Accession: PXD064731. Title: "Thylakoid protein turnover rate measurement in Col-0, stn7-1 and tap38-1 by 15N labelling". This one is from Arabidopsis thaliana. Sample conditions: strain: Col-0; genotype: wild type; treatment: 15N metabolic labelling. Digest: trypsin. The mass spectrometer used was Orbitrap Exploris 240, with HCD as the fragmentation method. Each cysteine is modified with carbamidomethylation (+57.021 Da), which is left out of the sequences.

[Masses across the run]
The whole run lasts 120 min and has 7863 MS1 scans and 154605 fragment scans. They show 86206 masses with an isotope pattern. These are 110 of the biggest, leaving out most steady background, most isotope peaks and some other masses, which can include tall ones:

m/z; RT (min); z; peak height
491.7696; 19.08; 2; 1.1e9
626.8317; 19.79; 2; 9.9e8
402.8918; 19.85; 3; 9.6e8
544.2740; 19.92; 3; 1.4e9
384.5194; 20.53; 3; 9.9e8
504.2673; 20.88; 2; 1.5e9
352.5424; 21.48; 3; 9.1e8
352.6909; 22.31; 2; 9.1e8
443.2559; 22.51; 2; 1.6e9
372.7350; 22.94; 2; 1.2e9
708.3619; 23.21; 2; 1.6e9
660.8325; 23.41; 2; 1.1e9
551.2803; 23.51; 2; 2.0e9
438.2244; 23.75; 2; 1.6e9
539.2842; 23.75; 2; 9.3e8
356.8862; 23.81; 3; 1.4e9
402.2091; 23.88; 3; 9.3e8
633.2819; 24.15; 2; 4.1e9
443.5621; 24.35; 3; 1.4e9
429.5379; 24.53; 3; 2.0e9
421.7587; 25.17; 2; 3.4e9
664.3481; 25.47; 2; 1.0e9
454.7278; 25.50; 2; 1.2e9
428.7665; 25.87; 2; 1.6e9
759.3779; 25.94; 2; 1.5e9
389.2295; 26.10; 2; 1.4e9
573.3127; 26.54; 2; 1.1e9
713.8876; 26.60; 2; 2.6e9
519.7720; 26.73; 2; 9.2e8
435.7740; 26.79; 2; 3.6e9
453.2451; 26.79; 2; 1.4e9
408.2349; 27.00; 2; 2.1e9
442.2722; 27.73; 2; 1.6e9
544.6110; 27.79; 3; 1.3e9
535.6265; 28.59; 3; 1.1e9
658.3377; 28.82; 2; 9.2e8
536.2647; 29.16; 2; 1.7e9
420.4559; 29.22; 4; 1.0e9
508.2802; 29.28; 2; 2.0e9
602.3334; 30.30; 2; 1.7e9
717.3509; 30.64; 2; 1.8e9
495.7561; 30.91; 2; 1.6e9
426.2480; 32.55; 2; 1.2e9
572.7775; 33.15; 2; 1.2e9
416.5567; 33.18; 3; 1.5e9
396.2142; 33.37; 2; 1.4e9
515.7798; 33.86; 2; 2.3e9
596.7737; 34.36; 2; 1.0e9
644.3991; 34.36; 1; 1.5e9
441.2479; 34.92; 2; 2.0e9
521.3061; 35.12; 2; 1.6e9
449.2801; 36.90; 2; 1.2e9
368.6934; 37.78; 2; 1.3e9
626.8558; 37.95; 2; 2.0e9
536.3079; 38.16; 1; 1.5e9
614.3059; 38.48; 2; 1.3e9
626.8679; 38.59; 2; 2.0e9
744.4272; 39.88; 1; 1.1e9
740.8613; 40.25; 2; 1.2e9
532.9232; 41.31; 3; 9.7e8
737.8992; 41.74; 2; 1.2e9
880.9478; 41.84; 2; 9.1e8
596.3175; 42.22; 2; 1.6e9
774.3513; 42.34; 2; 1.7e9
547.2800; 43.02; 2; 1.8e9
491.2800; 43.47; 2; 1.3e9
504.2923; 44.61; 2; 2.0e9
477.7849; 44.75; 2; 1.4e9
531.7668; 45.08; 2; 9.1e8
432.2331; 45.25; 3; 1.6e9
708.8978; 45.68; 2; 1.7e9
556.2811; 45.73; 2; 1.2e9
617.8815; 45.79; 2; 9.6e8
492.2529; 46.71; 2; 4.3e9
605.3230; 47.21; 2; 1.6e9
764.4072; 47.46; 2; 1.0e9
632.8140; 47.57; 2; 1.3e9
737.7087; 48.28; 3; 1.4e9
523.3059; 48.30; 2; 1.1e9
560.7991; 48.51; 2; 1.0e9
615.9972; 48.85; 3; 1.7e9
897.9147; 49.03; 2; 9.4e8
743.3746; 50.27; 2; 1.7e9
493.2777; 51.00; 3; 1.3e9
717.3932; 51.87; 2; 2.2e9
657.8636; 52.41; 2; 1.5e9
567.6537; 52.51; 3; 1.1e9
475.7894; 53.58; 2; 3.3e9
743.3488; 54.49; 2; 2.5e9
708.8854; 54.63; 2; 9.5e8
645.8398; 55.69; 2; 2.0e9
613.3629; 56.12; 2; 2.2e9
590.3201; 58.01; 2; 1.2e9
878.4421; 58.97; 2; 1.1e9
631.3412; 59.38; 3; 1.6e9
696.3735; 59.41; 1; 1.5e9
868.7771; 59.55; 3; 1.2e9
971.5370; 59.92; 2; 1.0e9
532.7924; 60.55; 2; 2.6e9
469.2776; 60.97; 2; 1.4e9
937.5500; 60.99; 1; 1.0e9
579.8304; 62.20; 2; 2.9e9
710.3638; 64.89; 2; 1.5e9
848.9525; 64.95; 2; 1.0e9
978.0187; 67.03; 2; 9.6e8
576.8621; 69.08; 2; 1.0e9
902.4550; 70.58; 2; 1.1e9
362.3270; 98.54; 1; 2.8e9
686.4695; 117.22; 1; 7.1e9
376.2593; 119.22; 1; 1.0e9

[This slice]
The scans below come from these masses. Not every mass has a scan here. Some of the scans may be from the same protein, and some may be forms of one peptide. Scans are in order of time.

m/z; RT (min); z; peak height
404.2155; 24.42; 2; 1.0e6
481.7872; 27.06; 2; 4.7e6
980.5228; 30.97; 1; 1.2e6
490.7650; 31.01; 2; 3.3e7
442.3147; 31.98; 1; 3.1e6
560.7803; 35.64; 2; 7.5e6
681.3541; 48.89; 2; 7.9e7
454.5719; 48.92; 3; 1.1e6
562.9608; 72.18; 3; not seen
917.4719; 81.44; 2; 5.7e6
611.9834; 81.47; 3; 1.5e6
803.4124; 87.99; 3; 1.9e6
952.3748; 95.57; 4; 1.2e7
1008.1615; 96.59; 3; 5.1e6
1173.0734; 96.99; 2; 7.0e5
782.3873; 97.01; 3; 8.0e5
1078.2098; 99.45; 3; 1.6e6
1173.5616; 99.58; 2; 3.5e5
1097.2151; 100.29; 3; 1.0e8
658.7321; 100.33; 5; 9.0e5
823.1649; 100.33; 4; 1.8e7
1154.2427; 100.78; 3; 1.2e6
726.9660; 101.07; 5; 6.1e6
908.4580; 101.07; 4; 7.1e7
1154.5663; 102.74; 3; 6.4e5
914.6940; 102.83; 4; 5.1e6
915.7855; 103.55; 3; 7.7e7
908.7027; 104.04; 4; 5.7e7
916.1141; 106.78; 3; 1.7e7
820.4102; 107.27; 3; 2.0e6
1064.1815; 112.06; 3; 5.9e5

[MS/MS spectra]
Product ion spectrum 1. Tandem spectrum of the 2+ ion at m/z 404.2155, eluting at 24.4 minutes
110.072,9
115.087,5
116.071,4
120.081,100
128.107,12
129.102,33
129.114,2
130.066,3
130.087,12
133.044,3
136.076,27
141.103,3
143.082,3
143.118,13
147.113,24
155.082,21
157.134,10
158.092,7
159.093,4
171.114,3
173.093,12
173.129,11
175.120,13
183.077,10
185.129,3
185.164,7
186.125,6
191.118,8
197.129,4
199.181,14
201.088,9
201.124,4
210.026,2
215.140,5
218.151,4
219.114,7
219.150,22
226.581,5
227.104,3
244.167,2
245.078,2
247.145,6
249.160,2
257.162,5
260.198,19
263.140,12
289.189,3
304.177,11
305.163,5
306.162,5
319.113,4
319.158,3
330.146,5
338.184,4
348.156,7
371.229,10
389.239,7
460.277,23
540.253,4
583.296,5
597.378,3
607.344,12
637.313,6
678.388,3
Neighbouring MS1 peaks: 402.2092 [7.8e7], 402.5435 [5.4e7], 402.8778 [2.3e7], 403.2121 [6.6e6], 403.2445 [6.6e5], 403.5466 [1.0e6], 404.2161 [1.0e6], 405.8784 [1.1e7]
Possible sequences:
* EAFAELK (confidence 99%)
Protein: Chlorophyll a-b binding protein 2, chloroplastic (LHCB1.1, P0CJ48) (or a close relative)
Fragment ions: 120.081 (immonium F) | 129.102 (y1-H2O) | 130.087 (y1-NH3) | 147.113 (y1) | 173.093 (a2) | 183.077 (b2-H2O) | 191.118 (internal AF-CO) | 201.088 (b2) | 219.114 (internal AF) | 260.198 (y2) | 304.177 (y5(2+)) | 330.146 (b3-H2O) | 348.156 (b3) | 371.229 (y3-H2O) | 389.239 (y3) | 460.277 (y4) | 607.344 (y5) | 678.388 (y6)

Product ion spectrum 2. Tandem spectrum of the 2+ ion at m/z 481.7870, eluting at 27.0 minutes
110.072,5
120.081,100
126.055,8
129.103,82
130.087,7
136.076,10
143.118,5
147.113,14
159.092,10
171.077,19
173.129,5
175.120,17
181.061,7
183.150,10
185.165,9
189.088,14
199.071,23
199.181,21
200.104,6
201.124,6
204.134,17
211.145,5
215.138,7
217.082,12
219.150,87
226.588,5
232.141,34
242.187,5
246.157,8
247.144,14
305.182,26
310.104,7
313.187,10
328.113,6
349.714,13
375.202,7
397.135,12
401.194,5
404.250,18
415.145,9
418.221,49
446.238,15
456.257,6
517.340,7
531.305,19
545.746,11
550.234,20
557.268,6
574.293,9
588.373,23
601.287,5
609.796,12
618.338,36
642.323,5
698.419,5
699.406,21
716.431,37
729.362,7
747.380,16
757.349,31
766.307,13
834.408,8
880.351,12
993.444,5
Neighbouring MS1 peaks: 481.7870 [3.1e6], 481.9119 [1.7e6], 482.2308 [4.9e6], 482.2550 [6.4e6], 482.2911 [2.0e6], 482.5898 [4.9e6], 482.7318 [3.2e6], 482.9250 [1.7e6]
Possible sequences:
* FVQAIVTGK (confidence 99%)
Protein: Chlorophyll a-b binding protein 2, chloroplastic (LHCB1.1, P0CJ48) (or a close relative)
Fragment ions: 120.081 (immonium F) | 129.103 (y1-H2O) | 130.087 (y1-NH3) | 147.113 (y1) | 204.134 (y2) | 219.150 (a2) | 247.144 (b2) | 305.182 (y3) | 313.187 (internal QAI) | 349.714 (y7-H2O(2+)) | 375.202 (b3) | 404.250 (y4) | 446.238 (b4) | 517.340 (y5) | 588.373 (y6) | 698.419 (y7-H2O) | 699.406 (y7-NH3) | 716.431 (y7)

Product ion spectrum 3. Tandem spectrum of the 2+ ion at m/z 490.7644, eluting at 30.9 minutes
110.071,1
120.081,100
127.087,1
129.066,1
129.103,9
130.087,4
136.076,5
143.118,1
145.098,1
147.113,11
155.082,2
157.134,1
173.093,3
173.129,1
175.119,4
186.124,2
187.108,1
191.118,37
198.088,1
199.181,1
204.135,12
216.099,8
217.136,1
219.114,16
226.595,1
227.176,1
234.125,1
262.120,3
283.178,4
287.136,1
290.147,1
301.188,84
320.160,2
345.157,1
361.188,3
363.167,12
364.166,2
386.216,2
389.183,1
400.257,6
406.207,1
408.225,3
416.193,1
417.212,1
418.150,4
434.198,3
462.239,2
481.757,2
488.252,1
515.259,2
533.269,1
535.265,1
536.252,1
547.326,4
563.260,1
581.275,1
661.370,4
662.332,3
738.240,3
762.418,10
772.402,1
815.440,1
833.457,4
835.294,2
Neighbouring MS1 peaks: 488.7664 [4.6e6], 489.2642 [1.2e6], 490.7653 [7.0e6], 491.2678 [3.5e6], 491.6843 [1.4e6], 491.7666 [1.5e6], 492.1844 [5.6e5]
Possible sequences:
* FATNFVPGK (confidence 99%)
Protein: Chlorophyll a-b binding protein 2, chloroplastic (LHCB1.1, P0CJ48) (or a close relative)
Fragment ions: 120.081 (immonium F) | 127.087 (internal PG-CO) | 129.103 (y1-H2O) | 130.087 (y1-NH3) | 145.098 (internal AT-CO) | 147.113 (y1) | 155.082 (internal PG) | 173.093 (internal AT) | 186.124 (y2-H2O) | 187.108 (y2-NH3) | 191.118 (a2) | 198.088 (internal TN-H2O) | 204.135 (y2) | 216.099 (internal TN) | 219.114 (b2) | 234.125 (internal NF-CO) | 262.120 (internal NF) | 283.178 (y3-H2O) | 287.136 (internal ATN) | 301.188 (y3) | 320.160 (b3) | 345.157 (internal TNF-H2O) | 361.188 (internal NFV) | 363.167 (internal TNF) | 400.257 (y4) | 408.225 (y8-H2O(2+)) | 416.193 (b4-H2O) | 462.239 (internal TNFV) | 481.757 (parent-H2O(2+)) | 547.326 (y5) | 563.260 (b5-H2O) | 581.275 (b5) | 661.370 (y6) | 662.332 (b6-H2O) | 762.418 (y7) | 815.440 (y8-H2O) | 833.457 (y8)

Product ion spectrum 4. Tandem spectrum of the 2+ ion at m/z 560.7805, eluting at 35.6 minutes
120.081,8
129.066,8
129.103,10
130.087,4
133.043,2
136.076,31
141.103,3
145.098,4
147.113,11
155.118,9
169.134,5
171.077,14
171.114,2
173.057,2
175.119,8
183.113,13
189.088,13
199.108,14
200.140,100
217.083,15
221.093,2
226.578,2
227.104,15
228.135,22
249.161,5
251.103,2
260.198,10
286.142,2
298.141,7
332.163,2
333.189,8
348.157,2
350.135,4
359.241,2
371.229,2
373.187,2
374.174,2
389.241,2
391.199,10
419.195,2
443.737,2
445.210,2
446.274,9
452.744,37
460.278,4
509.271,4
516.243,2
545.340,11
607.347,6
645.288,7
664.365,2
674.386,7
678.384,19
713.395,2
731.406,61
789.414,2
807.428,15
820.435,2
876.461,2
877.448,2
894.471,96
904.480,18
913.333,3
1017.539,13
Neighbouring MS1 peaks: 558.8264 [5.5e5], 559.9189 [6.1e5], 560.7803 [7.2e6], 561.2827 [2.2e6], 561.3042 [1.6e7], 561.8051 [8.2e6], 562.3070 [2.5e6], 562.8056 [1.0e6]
Compared with scan 1, the neutral mass is about 313.13 Da heavier. Recurring here: that scan's y1, y2, y3, y4, y5 and y6.
Possible sequences:
* TDPEAFAELK (confidence 99%)
Protein: Chlorophyll a-b binding protein 2, chloroplastic (LHCB1.1, P0CJ48) (or a close relative)
Fragment ions: 120.081 (immonium F) | 129.103 (y1-H2O) | 130.087 (y1-NH3) | 147.113 (y1) | 189.088 (a2) | 217.083 (b2) | 260.198 (y2) | 286.142 (a3) | 298.141 (internal PEA) | 348.157 (internal EAF) | 371.229 (y3-H2O) | 389.241 (y3) | 419.195 (internal EAFA) | 443.737 (y8-H2O(2+)) | 445.210 (internal PEAF) | 452.744 (y8(2+)) | 460.278 (y4) | 516.243 (internal PEAFA) | 607.347 (y5) | 645.288 (internal PEAFAE) | 678.384 (y6) | 789.414 (y7-H2O) | 807.428 (y7) | 904.480 (y8)

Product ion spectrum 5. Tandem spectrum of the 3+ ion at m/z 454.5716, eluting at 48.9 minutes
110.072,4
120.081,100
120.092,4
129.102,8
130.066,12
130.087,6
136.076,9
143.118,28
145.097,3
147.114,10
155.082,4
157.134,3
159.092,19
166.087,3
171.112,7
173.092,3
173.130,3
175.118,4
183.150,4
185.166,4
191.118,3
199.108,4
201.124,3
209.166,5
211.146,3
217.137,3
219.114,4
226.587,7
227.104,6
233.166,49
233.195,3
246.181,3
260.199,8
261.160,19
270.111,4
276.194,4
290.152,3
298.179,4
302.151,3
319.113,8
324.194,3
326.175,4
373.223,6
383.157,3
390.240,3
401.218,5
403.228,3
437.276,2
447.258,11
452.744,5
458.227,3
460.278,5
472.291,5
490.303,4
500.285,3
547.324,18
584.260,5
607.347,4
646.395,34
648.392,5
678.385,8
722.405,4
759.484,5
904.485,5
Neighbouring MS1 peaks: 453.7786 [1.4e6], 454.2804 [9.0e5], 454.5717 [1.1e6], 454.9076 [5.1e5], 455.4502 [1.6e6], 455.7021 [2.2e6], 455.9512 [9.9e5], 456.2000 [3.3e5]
Against scan 4, the neutral mass is about 241.15 Da heavier. Recurring here: that scan's y1, y2, y4, y5, y6, y8 and y8(2+). Shifted by that mass: scan 4's b2 to 458.227 (b5 here).
Possible sequences:
* GLATDPEAFAELK (confidence 95%)
Protein: Chlorophyll a-b binding protein 2, chloroplastic (LHCB1.1, P0CJ48) (or a close relative)
Fragment ions: 120.081 (immonium F) | 129.102 (y1-H2O) | 130.087 (y1-NH3) | 143.118 (a2) | 147.114 (y1) | 171.112 (b2) | 260.199 (y2) | 290.152 (internal AFA) | 452.744 (y8(2+)) | 458.227 (b5) | 460.278 (y4) | 607.347 (y5) | 678.385 (y6) | 904.485 (y8)

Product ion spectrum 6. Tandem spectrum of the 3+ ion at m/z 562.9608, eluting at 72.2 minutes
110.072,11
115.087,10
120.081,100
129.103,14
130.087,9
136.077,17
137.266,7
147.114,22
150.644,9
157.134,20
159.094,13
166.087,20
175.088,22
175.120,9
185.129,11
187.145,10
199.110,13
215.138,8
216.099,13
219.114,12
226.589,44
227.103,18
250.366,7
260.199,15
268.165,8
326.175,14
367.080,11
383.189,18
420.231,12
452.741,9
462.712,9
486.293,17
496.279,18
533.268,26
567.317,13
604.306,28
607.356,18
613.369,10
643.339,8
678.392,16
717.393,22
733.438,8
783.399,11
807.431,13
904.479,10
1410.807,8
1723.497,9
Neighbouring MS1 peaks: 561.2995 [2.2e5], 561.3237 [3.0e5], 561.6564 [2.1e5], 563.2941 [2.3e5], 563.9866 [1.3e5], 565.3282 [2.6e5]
Against scan 5, this peptide measures about 325.17 Da heavier. The peaks in common include that scan's y1, y2, y5, y6, y8 and y8(2+). Shifted by that mass: scan 5's b2 to 496.279 (b5 here), b5 to 783.399 (b8 here).
Possible sequences:
* DPLGLATDPEAFAELK (confidence 99%)
Protein: Chlorophyll a-b binding protein 2, chloroplastic (LHCB1.1, P0CJ48) (or a close relative)
Fragment ions: 120.081 (immonium F) | 129.103 (y1-H2O) | 130.087 (y1-NH3) | 147.114 (y1) | 260.199 (y2) | 268.165 (internal PLG) | 326.175 (b3) | 383.189 (b4) | 452.741 (y8(2+)) | 496.279 (b5) | 567.317 (b6) | 607.356 (y5) | 678.392 (y6) | 783.399 (b8) | 807.431 (y7) | 904.479 (y8)

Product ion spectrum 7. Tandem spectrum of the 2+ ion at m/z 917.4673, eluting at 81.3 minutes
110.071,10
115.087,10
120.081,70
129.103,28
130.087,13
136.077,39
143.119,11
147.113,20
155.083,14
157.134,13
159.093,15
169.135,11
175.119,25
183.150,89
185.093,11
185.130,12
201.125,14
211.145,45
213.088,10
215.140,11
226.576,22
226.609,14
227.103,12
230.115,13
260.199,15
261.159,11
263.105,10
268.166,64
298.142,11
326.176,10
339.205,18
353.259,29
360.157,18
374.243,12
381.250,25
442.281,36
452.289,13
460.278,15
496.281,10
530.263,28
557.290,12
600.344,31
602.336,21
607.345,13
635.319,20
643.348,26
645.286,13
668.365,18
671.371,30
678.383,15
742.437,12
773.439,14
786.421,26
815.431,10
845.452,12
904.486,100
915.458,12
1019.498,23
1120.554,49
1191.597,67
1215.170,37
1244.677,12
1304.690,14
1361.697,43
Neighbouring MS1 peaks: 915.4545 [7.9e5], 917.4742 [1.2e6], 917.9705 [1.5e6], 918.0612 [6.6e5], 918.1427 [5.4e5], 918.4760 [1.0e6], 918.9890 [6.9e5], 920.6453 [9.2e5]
Compared with scan 6, this peptide measures about 147.06 Da heavier. Shared peaks include that scan's y1, y2, y5, y6 and y8. Shifted by that mass: that scan's b5 to 643.348 (b6 here).
Possible sequences:
* FDPLGLATDPEAFAELK (confidence 99%)
Protein: Chlorophyll a-b binding protein 2, chloroplastic (LHCB1.1, P0CJ48) (or a close relative)
Fragment ions: 120.081 (immonium F) | 129.103 (y1-H2O) | 130.087 (y1-NH3) | 147.113 (y1) | 260.199 (y2) | 263.105 (b2) | 268.166 (internal PLG) | 298.142 (internal PEA) | 360.157 (b3) | 381.250 (internal PLGL) | 452.289 (internal PLGLA) | 460.278 (y4) | 530.263 (b5) | 607.345 (y5) | 643.348 (b6) | 645.286 (internal PEAFAE) | 678.383 (y6) | 786.421 (y15(2+)) | 815.431 (b8) | 904.486 (y8) | 1019.498 (y9) | 1120.554 (y10) | 1191.597 (y11) | 1304.690 (y12) | 1361.697 (y13)

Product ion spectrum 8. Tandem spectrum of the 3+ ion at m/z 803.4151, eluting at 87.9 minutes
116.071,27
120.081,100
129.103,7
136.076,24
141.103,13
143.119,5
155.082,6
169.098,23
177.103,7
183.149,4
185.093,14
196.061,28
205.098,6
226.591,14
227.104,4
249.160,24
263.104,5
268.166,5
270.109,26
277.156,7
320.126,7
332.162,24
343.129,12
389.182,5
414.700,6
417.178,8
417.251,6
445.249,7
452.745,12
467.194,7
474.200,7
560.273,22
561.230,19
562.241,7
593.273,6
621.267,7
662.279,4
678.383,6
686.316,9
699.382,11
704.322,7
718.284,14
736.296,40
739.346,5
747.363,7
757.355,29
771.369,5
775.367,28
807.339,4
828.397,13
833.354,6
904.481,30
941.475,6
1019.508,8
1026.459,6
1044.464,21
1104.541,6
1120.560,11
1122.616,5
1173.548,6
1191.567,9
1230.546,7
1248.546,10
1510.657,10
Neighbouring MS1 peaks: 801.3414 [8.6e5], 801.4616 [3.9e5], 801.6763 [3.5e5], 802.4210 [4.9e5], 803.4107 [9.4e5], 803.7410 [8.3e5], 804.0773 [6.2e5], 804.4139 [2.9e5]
Against scan 7, the neutral mass is about 574.30 Da heavier. The peaks in common include scan 7's y6, y8, y9 and y10. Shifted by that mass: that scan's b5 to 1104.541 (b11 here).
Possible sequences:
* LYPGGSFDPLGLATDPEAFAELK (confidence 90%)
Protein: Chlorophyll a-b binding protein 2, chloroplastic (LHCB1.1, P0CJ48) (or a close relative)
Fragment ions: 120.081 (immonium F) | 129.103 (y1-H2O) | 136.076 (immonium Y) | 249.160 (a2) | 268.166 (internal PLG) | 277.156 (b2) | 452.745 (y8(2+)) | 561.230 (internal PGGSFD) | 678.383 (y6) | 904.481 (y8) | 1019.508 (y9) | 1104.541 (b11) | 1120.560 (y10)

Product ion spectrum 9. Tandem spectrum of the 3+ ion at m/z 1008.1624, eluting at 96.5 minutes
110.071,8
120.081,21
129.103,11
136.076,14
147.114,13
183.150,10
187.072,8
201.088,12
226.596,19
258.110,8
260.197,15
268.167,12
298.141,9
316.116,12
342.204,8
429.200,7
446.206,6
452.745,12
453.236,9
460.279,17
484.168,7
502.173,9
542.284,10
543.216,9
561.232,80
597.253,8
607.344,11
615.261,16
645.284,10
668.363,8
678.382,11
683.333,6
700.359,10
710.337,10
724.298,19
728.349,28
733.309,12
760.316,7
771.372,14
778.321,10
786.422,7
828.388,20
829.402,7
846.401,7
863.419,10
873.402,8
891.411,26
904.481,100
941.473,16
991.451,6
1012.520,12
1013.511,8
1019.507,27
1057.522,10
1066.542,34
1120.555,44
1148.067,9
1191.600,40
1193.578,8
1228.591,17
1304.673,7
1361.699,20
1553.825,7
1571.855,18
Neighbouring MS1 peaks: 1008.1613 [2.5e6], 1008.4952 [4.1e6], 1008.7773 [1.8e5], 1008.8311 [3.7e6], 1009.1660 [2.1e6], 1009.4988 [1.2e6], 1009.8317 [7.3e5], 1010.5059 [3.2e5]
Against scan 8, the neutral mass is about 614.24 Da heavier. Recurring here: scan 8's y6, y8, y8(2+), y9 and y10. Moved by the same mass: scan 8's b2 to 891.411 (b8 here).
Possible sequences:
* GEAEDLLYPGGSFDPLGLATDPEAFAELK (confidence 99%)
Protein: Chlorophyll a-b binding protein 2, chloroplastic (LHCB1.1, P0CJ48) (or a close relative)
Fragment ions: 120.081 (immonium F) | 129.103 (y1-H2O) | 136.076 (immonium Y) | 147.114 (y1) | 187.072 (b2) | 201.088 (internal EA) | 258.110 (b3) | 260.197 (y2) | 268.167 (internal PLG) | 298.141 (internal PEA) | 316.116 (internal AED) | 342.204 (internal DLL) | 429.200 (internal AEDL) | 446.206 (internal PGGSF) | 452.745 (y8(2+)) | 460.279 (y4) | 484.168 (b5-H2O) | 502.173 (b5) | 561.232 (internal PGGSFD) | 597.253 (b6-H2O) | 607.344 (y5) | 615.261 (b6) | 678.382 (y6) | 710.337 (b7-H2O) | 728.349 (b7) | 786.422 (y15(2+)) | 863.419 (a8) | 873.402 (b8-H2O) | 891.411 (b8) | 904.481 (y8) | 1019.507 (y9) | 1057.522 (y21-H2O(2+)) | 1066.542 (y21(2+)) | 1120.555 (y10) | 1148.067 (y22(2+)) | 1191.600 (y11) | 1304.673 (y12) | 1361.699 (y13) | 1553.825 (y15-H2O) | 1571.855 (y15)

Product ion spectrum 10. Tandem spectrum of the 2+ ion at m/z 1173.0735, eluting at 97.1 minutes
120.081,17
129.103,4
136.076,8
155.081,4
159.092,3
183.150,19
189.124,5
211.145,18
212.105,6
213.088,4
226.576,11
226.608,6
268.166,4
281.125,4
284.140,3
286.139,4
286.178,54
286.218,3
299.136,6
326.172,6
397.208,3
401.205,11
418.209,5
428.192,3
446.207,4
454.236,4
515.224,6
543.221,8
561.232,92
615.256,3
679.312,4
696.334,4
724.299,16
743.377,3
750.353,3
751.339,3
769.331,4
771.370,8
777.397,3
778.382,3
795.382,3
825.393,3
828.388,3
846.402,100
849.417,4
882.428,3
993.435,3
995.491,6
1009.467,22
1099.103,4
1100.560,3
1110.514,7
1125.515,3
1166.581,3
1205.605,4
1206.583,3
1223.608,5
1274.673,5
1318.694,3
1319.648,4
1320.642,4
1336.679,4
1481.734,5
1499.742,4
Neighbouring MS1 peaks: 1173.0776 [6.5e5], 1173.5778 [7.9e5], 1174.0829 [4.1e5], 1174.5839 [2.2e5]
Possible sequences:
* VAGNGPLGEAEDLLYPGGSFDPLG (confidence 90%)
Protein: Chlorophyll a-b binding protein 2, chloroplastic (LHCB1.1, P0CJ48) (or a close relative)
Fragment ions: 120.081 (immonium F) | 136.076 (immonium Y) | 155.081 (internal GP) | 183.150 (internal PL-CO) | 189.124 (y2) | 211.145 (internal PL) | 212.105 (internal PGG) | 213.088 (internal DP) | 268.166 (y3-H2O) | 286.178 (y3) | 299.136 (internal PGGS) | 326.172 (internal DPL) | 397.208 (internal PLGE) | 401.205 (y4) | 446.207 (internal PGGSF) | 561.232 (internal PGGSFD) | 777.397 (b9-H2O) | 778.382 (b9-NH3) | 828.388 (y9-H2O) | 846.402 (y9) | 849.417 (b10-NH3) | 995.491 (b11) | 1009.467 (y10) | 1110.514 (b12) | 1319.648 (b14-NH3) | 1320.642 (b14-NH3 iso1) | 1336.679 (b14) | 1481.734 (b15-H2O) | 1499.742 (b15)

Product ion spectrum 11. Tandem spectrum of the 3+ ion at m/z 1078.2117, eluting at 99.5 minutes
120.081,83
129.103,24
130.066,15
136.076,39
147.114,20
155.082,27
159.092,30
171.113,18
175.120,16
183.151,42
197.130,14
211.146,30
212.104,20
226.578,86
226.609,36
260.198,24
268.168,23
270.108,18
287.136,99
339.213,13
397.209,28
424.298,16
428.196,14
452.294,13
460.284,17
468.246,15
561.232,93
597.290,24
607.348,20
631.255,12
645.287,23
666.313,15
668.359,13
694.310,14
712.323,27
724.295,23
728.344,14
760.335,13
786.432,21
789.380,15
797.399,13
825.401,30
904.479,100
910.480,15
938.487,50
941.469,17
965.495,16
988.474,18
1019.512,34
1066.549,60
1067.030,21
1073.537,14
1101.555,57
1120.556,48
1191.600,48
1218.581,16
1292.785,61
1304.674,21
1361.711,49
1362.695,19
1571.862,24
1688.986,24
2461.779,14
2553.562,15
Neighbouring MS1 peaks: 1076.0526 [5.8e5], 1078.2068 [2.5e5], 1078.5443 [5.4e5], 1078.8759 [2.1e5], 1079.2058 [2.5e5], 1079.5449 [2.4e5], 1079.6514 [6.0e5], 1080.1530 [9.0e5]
Against scan 9, the neutral mass is about 210.15 Da heavier. Recurring here: that scan's y9, y10, y11, y12, y13, y15, y15(2+) and y21(2+). Moved by the same mass: scan 9's b3 to 468.246 (b5 here), b5 to 712.323 (b7 here), b6 to 825.401 (b8 here), b7 to 938.487 (b9 here), b8 to 1101.555 (b10 here).
Possible sequences:
* PLGEAEDLLYPGGSFDPLGLATDPEAFAELK (confidence 99%)
Protein: Chlorophyll a-b binding protein 2, chloroplastic (LHCB1.1, P0CJ48) (or a close relative)
Fragment ions: 120.081 (immonium F) | 129.103 (y1-H2O) | 136.076 (immonium Y) | 147.114 (y1) | 155.082 (internal PG) | 171.113 (internal LG) | 183.151 (a2) | 211.146 (b2) | 212.104 (internal PGG) | 260.198 (y2) | 268.168 (b3) | 397.209 (b4) | 460.284 (y4) | 468.246 (b5) | 561.232 (internal PGGSFD) | 597.290 (b6) | 607.348 (y5) | 694.310 (b7-H2O) | 712.323 (b7) | 786.432 (y15(2+)) | 825.401 (b8) | 904.479 (y8) | 938.487 (b9) | 1019.512 (y9) | 1066.549 (y21(2+)) | 1101.555 (b10) | 1120.556 (y10) | 1191.600 (y11) | 1304.674 (y12) | 1361.711 (y13) | 1571.862 (y15)

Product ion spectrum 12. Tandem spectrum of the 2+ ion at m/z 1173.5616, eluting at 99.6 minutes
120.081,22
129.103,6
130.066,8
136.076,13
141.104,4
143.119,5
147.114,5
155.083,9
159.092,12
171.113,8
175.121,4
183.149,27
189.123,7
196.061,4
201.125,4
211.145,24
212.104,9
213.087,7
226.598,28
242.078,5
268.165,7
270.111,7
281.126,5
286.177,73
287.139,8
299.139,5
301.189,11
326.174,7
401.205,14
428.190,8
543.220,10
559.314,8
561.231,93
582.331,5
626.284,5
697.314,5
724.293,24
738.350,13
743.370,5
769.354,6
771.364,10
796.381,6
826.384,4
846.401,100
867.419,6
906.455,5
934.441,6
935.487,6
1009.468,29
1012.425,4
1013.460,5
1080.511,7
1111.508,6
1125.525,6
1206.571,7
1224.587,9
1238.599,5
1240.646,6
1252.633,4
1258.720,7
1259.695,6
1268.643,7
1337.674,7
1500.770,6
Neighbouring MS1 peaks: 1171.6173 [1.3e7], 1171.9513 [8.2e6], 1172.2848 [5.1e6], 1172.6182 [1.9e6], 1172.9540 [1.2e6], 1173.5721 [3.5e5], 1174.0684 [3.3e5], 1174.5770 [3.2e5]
Possible sequences:
* VAGDGPLGEAEDLLYPGGSFDPLG (confidence 90%)
Protein: Chlorophyll a-b binding protein 2, chloroplastic (LHCB1.1, P0CJ48) (or a close relative)
Fragment ions: 120.081 (immonium F) | 136.076 (immonium Y) | 143.119 (a2) | 171.113 (b2) | 189.123 (y2) | 212.104 (internal PGG) | 268.165 (y3-H2O) | 270.111 (internal DGP) | 286.177 (y3) | 326.174 (internal DPL) | 401.205 (y4) | 561.231 (internal PGGSFD) | 796.381 (b9) | 846.401 (y9) | 867.419 (b10) | 1009.468 (y10) | 1111.508 (b12) | 1206.571 (b13-H2O) | 1224.587 (b13) | 1337.674 (b14)

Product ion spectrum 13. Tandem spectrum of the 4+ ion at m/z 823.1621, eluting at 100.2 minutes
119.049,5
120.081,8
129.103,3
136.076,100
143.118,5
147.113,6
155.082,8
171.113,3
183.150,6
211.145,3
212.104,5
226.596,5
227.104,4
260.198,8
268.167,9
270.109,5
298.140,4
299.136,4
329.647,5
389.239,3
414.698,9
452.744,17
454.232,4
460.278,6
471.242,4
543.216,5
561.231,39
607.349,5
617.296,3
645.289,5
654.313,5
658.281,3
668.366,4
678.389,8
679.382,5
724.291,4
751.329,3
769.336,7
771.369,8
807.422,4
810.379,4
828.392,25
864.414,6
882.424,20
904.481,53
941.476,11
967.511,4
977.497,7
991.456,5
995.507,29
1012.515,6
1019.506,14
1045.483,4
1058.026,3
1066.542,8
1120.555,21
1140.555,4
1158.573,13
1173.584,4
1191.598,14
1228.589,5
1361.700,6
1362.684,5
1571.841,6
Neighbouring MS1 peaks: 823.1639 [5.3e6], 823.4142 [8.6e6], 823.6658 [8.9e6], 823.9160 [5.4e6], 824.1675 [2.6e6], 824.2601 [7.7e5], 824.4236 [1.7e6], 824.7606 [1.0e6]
Relative to scan 11, the neutral mass is about 57.01 Da heavier. Shared peaks include that scan's y5, y8, y9, y10, y11, y13, y15 and y21(2+). Moved by the same mass: that scan's b7 to 769.336 (b8 here), b8 to 882.424 (b9 here), b9 to 995.507 (b10 here), b10 to 1158.573 (b11 here).
Possible sequences:
* GPLGEAEDLLYPGGSFDPLGLATDPEAFAELK (confidence 99%)
Protein: Chlorophyll a-b binding protein 2, chloroplastic (LHCB1.1, P0CJ48) (or a close relative)
Fragment ions: 120.081 (immonium F) | 129.103 (y1-H2O) | 136.076 (immonium Y) | 143.118 (internal LG-CO) | 147.113 (y1) | 155.082 (b2) | 171.113 (internal LG) | 183.150 (internal PL-CO) | 211.145 (internal PL) | 212.104 (internal PGG) | 227.104 (internal PE) | 260.198 (y2) | 268.167 (b3) | 298.140 (internal PEA) | 299.136 (internal PGGS) | 389.239 (y3) | 452.744 (y8(2+)) | 454.232 (b5) | 460.278 (y4) | 561.231 (internal PGGSFD) | 607.349 (y5) | 645.289 (internal PEAFAE) | 654.313 (b7) | 678.389 (y6) | 751.329 (b8-H2O) | 769.336 (b8) | 807.422 (y7) | 864.414 (b9-H2O) | 882.424 (b9) | 904.481 (y8) | 967.511 (a10) | 977.497 (b10-H2O) | 995.507 (b10) | 1019.506 (y9) | 1058.026 (y21-NH3(2+)) | 1066.542 (y21(2+)) | 1120.555 (y10) | 1140.555 (b11-H2O) | 1158.573 (b11) | 1173.584 (y11-H2O) | 1191.598 (y11) | 1361.700 (y13) | 1571.841 (y15)

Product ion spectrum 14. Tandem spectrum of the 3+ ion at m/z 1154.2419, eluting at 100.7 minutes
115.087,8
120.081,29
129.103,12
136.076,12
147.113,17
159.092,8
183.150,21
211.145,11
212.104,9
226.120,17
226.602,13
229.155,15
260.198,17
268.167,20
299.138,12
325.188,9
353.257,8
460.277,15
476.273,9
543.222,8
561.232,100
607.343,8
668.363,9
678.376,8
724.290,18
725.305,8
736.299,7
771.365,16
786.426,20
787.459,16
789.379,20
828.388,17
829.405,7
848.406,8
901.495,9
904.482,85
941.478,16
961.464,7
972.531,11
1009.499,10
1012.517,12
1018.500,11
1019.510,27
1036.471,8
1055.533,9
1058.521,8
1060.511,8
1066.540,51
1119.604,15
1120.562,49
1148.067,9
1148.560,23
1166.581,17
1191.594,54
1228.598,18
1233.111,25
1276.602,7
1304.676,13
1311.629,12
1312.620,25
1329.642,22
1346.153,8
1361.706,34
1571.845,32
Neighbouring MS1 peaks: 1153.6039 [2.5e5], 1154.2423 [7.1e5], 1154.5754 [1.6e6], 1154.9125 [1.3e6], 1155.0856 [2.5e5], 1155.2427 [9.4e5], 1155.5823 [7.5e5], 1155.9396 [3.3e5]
Compared with scan 13, the neutral mass is about 171.08 Da heavier. Recurring here: scan 13's y6, y8, y9, y10, y11, y13, y15 and y21(2+). Shifted by that mass: that scan's b10 to 1166.581 (b12 here), b11 to 1329.642 (b13 here).
Possible sequences:
* GNGPLGEAEDLLYPGGSFDPLGLATDPEAFAELK (confidence 90%)
Protein: Chlorophyll a-b binding protein 2, chloroplastic (LHCB1.1, P0CJ48) (or a close relative)
Fragment ions: 120.081 (immonium F) | 129.103 (y1-H2O) | 136.076 (immonium Y) | 147.113 (y1) | 183.150 (internal PL-CO) | 211.145 (internal PL) | 212.104 (internal PGG) | 260.198 (y2) | 268.167 (internal GPL) | 299.138 (internal PGGS) | 325.188 (internal GPLG) | 460.277 (y4) | 561.232 (internal PGGSFD) | 607.343 (y5) | 678.376 (y6) | 786.426 (y15(2+)) | 904.482 (y8) | 1009.499 (y20-NH3(2+)) | 1019.510 (y9) | 1036.471 (b11-NH3) | 1066.540 (y21(2+)) | 1120.562 (y10) | 1148.067 (y22(2+)) | 1148.560 (parent-NH3(3+)) | 1166.581 (b12) | 1191.594 (y11) | 1304.676 (y12) | 1311.629 (b13-H2O) | 1312.620 (b13-NH3) | 1329.642 (b13) | 1361.706 (y13) | 1571.845 (y15)

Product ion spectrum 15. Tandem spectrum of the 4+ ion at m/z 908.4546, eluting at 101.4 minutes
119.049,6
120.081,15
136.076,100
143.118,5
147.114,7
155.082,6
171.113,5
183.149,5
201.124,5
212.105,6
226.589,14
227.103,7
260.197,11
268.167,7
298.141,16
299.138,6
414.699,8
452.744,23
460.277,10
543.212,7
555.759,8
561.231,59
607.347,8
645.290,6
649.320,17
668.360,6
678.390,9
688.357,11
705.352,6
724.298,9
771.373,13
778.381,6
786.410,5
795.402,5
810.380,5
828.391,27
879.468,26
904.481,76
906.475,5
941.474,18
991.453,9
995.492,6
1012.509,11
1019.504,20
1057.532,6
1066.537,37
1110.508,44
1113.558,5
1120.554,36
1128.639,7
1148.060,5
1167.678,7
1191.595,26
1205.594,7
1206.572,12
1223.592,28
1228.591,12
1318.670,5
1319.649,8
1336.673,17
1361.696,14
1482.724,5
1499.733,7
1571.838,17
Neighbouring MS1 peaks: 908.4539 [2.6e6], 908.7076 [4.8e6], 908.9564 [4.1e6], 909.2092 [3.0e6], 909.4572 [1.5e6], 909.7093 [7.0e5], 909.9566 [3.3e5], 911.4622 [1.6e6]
Compared with scan 14, the neutral mass is about 170.09 Da heavier. The peaks in common include scan 14's y9, y10, y11, y13, y15, y15(2+), y21(2+) and y22(2+). Shifted by that mass: that scan's b12 to 1336.673 (b14 here), b13 to 1499.733 (b15 here).
Possible sequences:
* VAGNGPLGEAEDLLYPGGSFDPLGLATDPEAFAELK (confidence 99%)
Protein: Chlorophyll a-b binding protein 2, chloroplastic (LHCB1.1, P0CJ48) (or a close relative)
Fragment ions: 120.081 (immonium F) | 136.076 (immonium Y) | 143.118 (a2) | 147.114 (y1) | 155.082 (internal GP) | 171.113 (b2) | 212.105 (internal PGG) | 227.103 (internal PE) | 260.197 (y2) | 268.167 (internal GPL) | 298.141 (internal PEA) | 452.744 (y8(2+)) | 460.277 (y4) | 561.231 (internal PGGSFD) | 607.347 (y5) | 645.290 (internal PEAFAE) | 678.390 (y6) | 778.381 (b9-NH3) | 786.410 (y15(2+)) | 795.402 (b9) | 904.481 (y8) | 995.492 (b11) | 1019.504 (y9) | 1057.532 (y21-H2O(2+)) | 1066.537 (y21(2+)) | 1110.508 (b12) | 1120.554 (y10) | 1148.060 (y22(2+)) | 1191.595 (y11) | 1205.594 (b13-H2O) | 1206.572 (b13-NH3) | 1223.592 (b13) | 1318.670 (y25(2+)) | 1319.649 (b14-NH3) | 1336.673 (b14) | 1361.696 (y13) | 1482.724 (b15-NH3) | 1499.733 (b15) | 1571.838 (y15)

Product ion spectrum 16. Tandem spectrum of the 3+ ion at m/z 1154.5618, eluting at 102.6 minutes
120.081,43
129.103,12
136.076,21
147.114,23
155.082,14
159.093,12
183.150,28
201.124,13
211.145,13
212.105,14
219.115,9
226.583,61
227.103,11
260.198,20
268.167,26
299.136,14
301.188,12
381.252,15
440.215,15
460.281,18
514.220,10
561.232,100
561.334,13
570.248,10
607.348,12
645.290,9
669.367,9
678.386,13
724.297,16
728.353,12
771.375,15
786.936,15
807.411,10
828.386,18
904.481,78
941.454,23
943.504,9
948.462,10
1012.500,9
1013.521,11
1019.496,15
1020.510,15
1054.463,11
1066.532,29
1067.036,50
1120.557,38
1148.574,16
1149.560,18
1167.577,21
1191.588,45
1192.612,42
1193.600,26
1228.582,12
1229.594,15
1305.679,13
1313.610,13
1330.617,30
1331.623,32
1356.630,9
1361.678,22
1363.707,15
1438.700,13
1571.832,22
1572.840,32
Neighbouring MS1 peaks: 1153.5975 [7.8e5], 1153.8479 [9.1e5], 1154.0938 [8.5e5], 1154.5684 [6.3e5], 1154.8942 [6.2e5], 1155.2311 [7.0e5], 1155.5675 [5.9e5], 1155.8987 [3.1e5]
Against scan 13, this peptide measures about 172.04 Da heavier. The peaks in common include scan 13's y7, y8, y9, y10, y11, y13, y15 and y21(2+). Shifted by that mass: scan 13's b3 to 440.215 (b5 here), b9 to 1054.463 (b11 here), b11 to 1330.617 (b13 here).
Possible sequences:
* GDGPLGEAEDLLYPGGSFDPLGLATDPEAFAELK (confidence 90%)
Protein: Chlorophyll a-b binding protein 2, chloroplastic (LHCB1.1, P0CJ48) (or a close relative)
Fragment ions: 120.081 (immonium F) | 129.103 (y1-H2O) | 136.076 (immonium Y) | 147.114 (y1) | 212.105 (internal PGG) | 260.198 (y2) | 268.167 (internal GPL) | 299.136 (internal PGGS) | 381.252 (internal PLGL) | 440.215 (b5) | 460.281 (y4) | 561.232 (internal PGGSFD) | 607.348 (y5) | 645.290 (internal PEAFAE) | 678.386 (y6) | 807.411 (y7) | 904.481 (y8) | 1019.496 (y9) | 1054.463 (b11) | 1066.532 (y21(2+)) | 1067.036 (y21(2+) iso1) | 1120.557 (y10) | 1148.574 (parent-H2O(3+)) | 1149.560 (b12-H2O) | 1191.588 (y11) | 1330.617 (b13) | 1331.623 (b13 iso1) | 1361.678 (y13) | 1571.832 (y15) | 1572.840 (y15 iso1)

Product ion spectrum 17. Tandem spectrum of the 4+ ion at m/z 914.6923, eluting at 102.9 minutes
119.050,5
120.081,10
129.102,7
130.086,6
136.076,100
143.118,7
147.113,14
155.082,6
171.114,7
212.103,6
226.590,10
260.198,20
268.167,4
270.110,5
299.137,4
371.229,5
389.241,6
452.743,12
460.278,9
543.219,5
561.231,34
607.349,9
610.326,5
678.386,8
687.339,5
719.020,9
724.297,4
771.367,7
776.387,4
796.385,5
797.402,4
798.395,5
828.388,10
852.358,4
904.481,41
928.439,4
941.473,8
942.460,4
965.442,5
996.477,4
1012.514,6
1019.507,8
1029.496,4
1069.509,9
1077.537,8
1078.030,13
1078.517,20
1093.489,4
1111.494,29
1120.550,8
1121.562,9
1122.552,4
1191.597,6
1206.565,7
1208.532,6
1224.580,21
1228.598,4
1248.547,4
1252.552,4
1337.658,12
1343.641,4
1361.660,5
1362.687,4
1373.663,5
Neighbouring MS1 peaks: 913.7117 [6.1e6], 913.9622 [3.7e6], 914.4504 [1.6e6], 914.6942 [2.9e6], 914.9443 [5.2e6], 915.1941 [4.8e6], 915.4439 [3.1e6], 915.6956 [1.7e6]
Possible sequences: unidentified

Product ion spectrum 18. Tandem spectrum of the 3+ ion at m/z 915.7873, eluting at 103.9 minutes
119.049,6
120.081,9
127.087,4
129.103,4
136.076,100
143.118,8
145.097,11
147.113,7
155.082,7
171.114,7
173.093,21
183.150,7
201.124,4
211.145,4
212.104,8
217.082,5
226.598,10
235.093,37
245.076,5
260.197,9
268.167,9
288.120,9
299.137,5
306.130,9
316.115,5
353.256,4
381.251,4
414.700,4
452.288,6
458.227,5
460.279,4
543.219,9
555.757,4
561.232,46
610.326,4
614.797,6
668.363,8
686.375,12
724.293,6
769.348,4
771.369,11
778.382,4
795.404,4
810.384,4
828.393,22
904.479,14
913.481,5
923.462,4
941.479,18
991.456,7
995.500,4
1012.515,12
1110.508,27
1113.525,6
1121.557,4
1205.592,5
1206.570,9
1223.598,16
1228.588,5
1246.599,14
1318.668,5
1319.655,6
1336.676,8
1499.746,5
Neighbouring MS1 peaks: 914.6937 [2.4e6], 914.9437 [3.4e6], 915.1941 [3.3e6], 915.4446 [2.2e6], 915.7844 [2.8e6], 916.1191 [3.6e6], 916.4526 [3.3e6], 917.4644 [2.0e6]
Against scan 10, this peptide measures about 400.21 Da heavier. Shared peaks include that scan's b12, b14 and b15. Shifted by that mass: scan 10's y3 to 686.375 (y7 here), y9 to 1246.599 (y13 here).
Possible sequences:
* VAGNGPLGEAEDLLYPGGSFDPLGLATD (confidence 90%)
Protein: Chlorophyll a-b binding protein 2, chloroplastic (LHCB1.1, P0CJ48) (or a close relative)
Fragment ions: 120.081 (immonium F) | 127.087 (internal GP-CO) | 136.076 (immonium Y) | 143.118 (a2) | 145.097 (internal AT-CO) | 155.082 (internal GP) | 171.114 (b2) | 173.093 (internal AT) | 183.150 (internal PL-CO) | 211.145 (internal PL) | 212.104 (internal PGG) | 217.082 (y2-H2O) | 235.093 (y2) | 245.076 (internal ED) | 268.167 (internal GPL) | 288.120 (y3-H2O) | 299.137 (internal PGGS) | 306.130 (y3) | 316.115 (internal AED) | 381.251 (internal PLGL) | 452.288 (internal PLGLA) | 458.227 (y5-H2O) | 561.232 (internal PGGSFD) | 668.363 (y7-H2O) | 686.375 (y7) | 778.382 (b9-NH3) | 795.404 (b9) | 1110.508 (b12) | 1205.592 (b13-H2O) | 1206.570 (b13-NH3) | 1223.598 (b13) | 1228.588 (y13-H2O) | 1246.599 (y13) | 1318.668 (b14-H2O) | 1319.655 (b14-NH3) | 1336.676 (b14) | 1499.746 (b15)

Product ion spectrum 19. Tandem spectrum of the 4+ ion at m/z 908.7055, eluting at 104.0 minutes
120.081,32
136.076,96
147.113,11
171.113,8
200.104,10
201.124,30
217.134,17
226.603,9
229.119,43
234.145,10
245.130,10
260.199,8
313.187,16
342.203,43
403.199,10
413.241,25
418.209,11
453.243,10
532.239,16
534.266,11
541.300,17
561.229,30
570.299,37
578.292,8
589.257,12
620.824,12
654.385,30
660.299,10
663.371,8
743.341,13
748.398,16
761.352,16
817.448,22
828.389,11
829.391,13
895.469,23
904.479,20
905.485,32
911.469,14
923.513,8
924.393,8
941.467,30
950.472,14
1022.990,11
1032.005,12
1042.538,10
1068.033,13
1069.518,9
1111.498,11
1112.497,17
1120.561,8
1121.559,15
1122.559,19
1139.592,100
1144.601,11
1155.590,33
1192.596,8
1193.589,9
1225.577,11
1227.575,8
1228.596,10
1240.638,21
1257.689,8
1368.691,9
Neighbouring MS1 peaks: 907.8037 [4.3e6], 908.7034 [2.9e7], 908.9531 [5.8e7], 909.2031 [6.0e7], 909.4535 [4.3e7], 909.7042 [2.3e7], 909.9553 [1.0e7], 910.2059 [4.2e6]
Against scan 16, this peptide measures about 170.13 Da heavier. Shared peaks include scan 16's y1, y2, y8 and y10.
Possible sequences:
* VAGDGPLGEAEDLLYPGGSFDPLGLATDPEAFAELK (confidence 55%)
* something unlisted (confidence 45%)
Protein: Chlorophyll a-b binding protein 2, chloroplastic (LHCB1.1, P0CJ48) (or a close relative), if the peptide is right
Fragment ions: 120.081 (immonium F) | 136.076 (immonium Y) | 147.113 (y1) | 171.113 (b2) | 260.199 (y2) | 904.479 (y8) | 1111.498 (b12) | 1120.561 (y10)

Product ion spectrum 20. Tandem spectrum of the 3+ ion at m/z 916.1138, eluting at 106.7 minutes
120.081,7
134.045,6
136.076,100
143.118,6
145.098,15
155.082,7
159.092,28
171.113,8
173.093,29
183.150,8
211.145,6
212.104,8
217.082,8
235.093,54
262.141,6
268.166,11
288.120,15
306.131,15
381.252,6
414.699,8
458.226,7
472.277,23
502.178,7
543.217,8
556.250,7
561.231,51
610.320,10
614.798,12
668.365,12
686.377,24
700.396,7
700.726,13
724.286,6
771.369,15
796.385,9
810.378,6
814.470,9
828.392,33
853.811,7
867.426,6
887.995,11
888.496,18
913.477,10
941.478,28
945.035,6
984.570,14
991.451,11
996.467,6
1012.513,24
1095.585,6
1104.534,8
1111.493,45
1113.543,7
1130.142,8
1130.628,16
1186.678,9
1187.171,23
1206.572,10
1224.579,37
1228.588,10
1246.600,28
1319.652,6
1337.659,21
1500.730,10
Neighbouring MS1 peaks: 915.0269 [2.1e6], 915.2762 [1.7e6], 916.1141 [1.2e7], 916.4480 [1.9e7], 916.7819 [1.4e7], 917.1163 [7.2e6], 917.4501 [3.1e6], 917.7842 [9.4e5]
Against scan 12, the neutral mass is about 400.21 Da heavier. The peaks in common include that scan's b2, b9, b10, b12, b13 and b14. Moved by the same mass: scan 12's y3 to 686.377 (y7 here), y9 to 1246.600 (y13 here).
Possible sequences:
* VAGDGPLGEAEDLLYPGGSFDPLGLATD (confidence 90%)
Protein: Chlorophyll a-b binding protein 2, chloroplastic (LHCB1.1, P0CJ48) (or a close relative)
Fragment ions: 120.081 (immonium F) | 134.045 (y1) | 136.076 (immonium Y) | 143.118 (a2) | 145.098 (internal AT-CO) | 155.082 (internal GP) | 171.113 (b2) | 173.093 (internal AT) | 183.150 (internal PL-CO) | 211.145 (internal PL) | 212.104 (internal PGG) | 217.082 (y2-H2O) | 235.093 (y2) | 268.166 (internal GPL) | 288.120 (y3-H2O) | 306.131 (y3) | 381.252 (internal PLGL) | 458.226 (y5-H2O) | 561.231 (internal PGGSFD) | 610.320 (b7) | 668.365 (y7-H2O) | 686.377 (y7) | 796.385 (b9) | 867.426 (b10) | 996.467 (b11) | 1111.493 (b12) | 1206.572 (b13-H2O) | 1224.579 (b13) | 1228.588 (y13-H2O) | 1246.600 (y13) | 1319.652 (b14-H2O) | 1337.659 (b14) | 1500.730 (b15)

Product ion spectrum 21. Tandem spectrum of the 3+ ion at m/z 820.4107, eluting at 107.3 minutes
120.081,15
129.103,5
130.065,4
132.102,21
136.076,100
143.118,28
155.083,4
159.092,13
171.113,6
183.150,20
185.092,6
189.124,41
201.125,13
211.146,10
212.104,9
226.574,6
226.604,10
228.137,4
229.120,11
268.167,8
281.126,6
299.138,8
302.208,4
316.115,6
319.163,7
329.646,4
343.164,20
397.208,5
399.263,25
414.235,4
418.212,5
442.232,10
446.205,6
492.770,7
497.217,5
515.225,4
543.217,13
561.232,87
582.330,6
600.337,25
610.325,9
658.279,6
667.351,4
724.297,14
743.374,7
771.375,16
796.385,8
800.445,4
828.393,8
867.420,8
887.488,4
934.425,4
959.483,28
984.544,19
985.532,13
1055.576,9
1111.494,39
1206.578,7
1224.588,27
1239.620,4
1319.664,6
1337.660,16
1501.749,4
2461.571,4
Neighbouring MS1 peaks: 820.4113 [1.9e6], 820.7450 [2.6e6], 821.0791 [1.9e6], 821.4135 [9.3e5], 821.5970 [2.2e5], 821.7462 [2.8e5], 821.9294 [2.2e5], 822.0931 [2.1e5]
Relative to scan 12, this peptide measures about 113.10 Da heavier. Recurring here: scan 12's b2, b9, b10, b12, b13 and b14. Shifted by that mass: scan 12's y9 to 959.483 (y10 here).
Possible sequences:
* VAGDGPLGEAEDLLYPGGSFDPLGL (confidence 99%)
Protein: Chlorophyll a-b binding protein 2, chloroplastic (LHCB1.1, P0CJ48) (or a close relative)
Fragment ions: 120.081 (immonium F) | 132.102 (y1) | 136.076 (immonium Y) | 143.118 (a2) | 155.083 (internal GP) | 171.113 (b2) | 183.150 (internal PL-CO) | 189.124 (y2) | 201.125 (internal DL-CO) | 211.146 (internal PL) | 212.104 (internal PGG) | 228.137 (b3) | 229.120 (internal DL) | 268.167 (internal GPL) | 299.138 (internal PGGS) | 302.208 (y3) | 316.115 (internal AED) | 343.164 (b4) | 397.208 (internal PLGE) | 399.263 (y4) | 446.205 (internal PGGSF) | 561.232 (internal PGGSFD) | 582.330 (a7) | 610.325 (b7) | 667.351 (b8) | 796.385 (b9) | 867.420 (b10) | 959.483 (y10) | 1111.494 (b12) | 1206.578 (b13-H2O) | 1224.588 (b13) | 1319.664 (b14-H2O) | 1337.660 (b14)

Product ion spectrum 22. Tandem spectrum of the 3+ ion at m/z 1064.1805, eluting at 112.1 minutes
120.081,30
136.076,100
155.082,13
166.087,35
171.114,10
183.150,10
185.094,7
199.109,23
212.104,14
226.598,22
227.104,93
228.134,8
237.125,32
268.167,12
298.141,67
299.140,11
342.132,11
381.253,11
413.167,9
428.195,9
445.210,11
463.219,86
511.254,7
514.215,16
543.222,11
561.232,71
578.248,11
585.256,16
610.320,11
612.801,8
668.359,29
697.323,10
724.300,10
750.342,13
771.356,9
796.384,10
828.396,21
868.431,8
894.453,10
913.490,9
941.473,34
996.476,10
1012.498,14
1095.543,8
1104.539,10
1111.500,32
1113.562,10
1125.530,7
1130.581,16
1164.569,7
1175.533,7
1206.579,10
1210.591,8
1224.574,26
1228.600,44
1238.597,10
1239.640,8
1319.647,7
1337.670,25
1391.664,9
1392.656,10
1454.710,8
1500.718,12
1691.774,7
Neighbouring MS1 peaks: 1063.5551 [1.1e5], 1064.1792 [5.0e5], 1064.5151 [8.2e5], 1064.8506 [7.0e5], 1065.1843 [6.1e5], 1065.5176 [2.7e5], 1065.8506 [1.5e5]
Compared with scan 20, the neutral mass is about 444.20 Da heavier. Recurring here: that scan's b2, b7, b9, b11, b12, b13, b14 and b15. Shifted by that mass: scan 20's y1 to 578.248 (y5 here), y3 to 750.342 (y7 here), y7 to 1130.581 (y11 here).
Possible sequences:
* VAGDGPLGEAEDLLYPGGSFDPLGLATDPEAF (confidence 99%)
Protein: Chlorophyll a-b binding protein 2, chloroplastic (LHCB1.1, P0CJ48) (or a close relative)
Fragment ions: 120.081 (immonium F) | 136.076 (immonium Y) | 155.082 (internal GP) | 166.087 (y1) | 171.114 (b2) | 199.109 (internal PE-CO) | 212.104 (internal PGG) | 227.104 (internal PE) | 228.134 (b3) | 237.125 (y2) | 268.167 (internal GPL) | 298.141 (internal PEA) | 342.132 (internal DPE) | 381.253 (internal PLGL) | 413.167 (internal DPEA) | 445.210 (y4-H2O) | 463.219 (y4) | 561.232 (internal PGGSFD) | 578.248 (y5) | 610.320 (b7) | 750.342 (y7) | 796.384 (b9) | 996.476 (b11) | 1111.500 (b12) | 1130.581 (y11) | 1206.579 (b13-H2O) | 1224.574 (b13) | 1319.647 (b14-H2O) | 1337.670 (b14) | 1392.656 (y13) | 1500.718 (b15)

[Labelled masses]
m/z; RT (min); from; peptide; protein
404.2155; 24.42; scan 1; EAFAELK; LHCB1.1 (or a close relative)
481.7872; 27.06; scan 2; FVQAIVTGK; LHCB1.1 (or a close relative)
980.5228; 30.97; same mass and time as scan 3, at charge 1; FATNFVPGK; LHCB1.1 (or a close relative)
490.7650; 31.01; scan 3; FATNFVPGK; LHCB1.1 (or a close relative)
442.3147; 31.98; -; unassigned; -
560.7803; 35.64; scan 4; TDPEAFAELK; LHCB1.1 (or a close relative)
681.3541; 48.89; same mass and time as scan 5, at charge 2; GLATDPEAFAELK; LHCB1.1 (or a close relative)
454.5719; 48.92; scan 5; GLATDPEAFAELK; LHCB1.1 (or a close relative)
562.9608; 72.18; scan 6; DPLGLATDPEAFAELK; LHCB1.1 (or a close relative)
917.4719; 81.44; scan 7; FDPLGLATDPEAFAELK; LHCB1.1 (or a close relative)
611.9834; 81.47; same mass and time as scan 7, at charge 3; FDPLGLATDPEAFAELK; LHCB1.1 (or a close relative)
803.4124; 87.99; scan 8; LYPGGSFDPLGLATDPEAFAELK; LHCB1.1 (or a close relative)
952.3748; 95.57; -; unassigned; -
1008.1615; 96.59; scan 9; GEAEDLLYPGGSFDPLGLATDPEAFAELK; LHCB1.1 (or a close relative)
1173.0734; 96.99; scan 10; VAGNGPLGEAEDLLYPGGSFDPLG; LHCB1.1 (or a close relative)
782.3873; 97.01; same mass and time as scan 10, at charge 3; VAGNGPLGEAEDLLYPGGSFDPLG; LHCB1.1 (or a close relative)
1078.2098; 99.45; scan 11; PLGEAEDLLYPGGSFDPLGLATDPEAFAELK; LHCB1.1 (or a close relative)
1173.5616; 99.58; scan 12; VAGDGPLGEAEDLLYPGGSFDPLG; LHCB1.1 (or a close relative)
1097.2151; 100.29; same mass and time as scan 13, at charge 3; GPLGEAEDLLYPGGSFDPLGLATDPEAFAELK; LHCB1.1 (or a close relative)
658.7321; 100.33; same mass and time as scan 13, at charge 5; GPLGEAEDLLYPGGSFDPLGLATDPEAFAELK; LHCB1.1 (or a close relative)
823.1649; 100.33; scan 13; GPLGEAEDLLYPGGSFDPLGLATDPEAFAELK; LHCB1.1 (or a close relative)
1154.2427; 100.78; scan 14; GNGPLGEAEDLLYPGGSFDPLGLATDPEAFAELK; LHCB1.1 (or a close relative)
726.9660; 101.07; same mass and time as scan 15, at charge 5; VAGNGPLGEAEDLLYPGGSFDPLGLATDPEAFAELK; LHCB1.1 (or a close relative)
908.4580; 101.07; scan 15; VAGNGPLGEAEDLLYPGGSFDPLGLATDPEAFAELK; LHCB1.1 (or a close relative)
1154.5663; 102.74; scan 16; GDGPLGEAEDLLYPGGSFDPLGLATDPEAFAELK; LHCB1.1 (or a close relative)
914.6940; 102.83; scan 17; unassigned; -
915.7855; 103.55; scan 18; VAGNGPLGEAEDLLYPGGSFDPLGLATD; LHCB1.1 (or a close relative)
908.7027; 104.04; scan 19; VAGDGPLGEAEDLLYPGGSFDPLGLATDPEAFAELK (uncertain); LHCB1.1 (or a close relative), if the peptide is right
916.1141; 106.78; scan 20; VAGDGPLGEAEDLLYPGGSFDPLGLATD; LHCB1.1 (or a close relative)
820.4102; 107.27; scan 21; VAGDGPLGEAEDLLYPGGSFDPLGL; LHCB1.1 (or a close relative)
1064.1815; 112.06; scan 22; VAGDGPLGEAEDLLYPGGSFDPLGLATDPEAF; LHCB1.1 (or a close relative)

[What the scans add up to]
- Scans 1, 2, 3, 4, 5, 6, 7, 8, 9, 10, 11, 12, 13, 14, 15, 16, 18, 20, 21 and 22: 20 peptides of Chlorophyll a-b binding protein 2, chloroplastic (LHCB1.1, P0CJ48). These scans cover residues 177-212, 230-238 and 259-267 of its 267 residues. Each could also come from a close relative. Scan 19 may belong here too.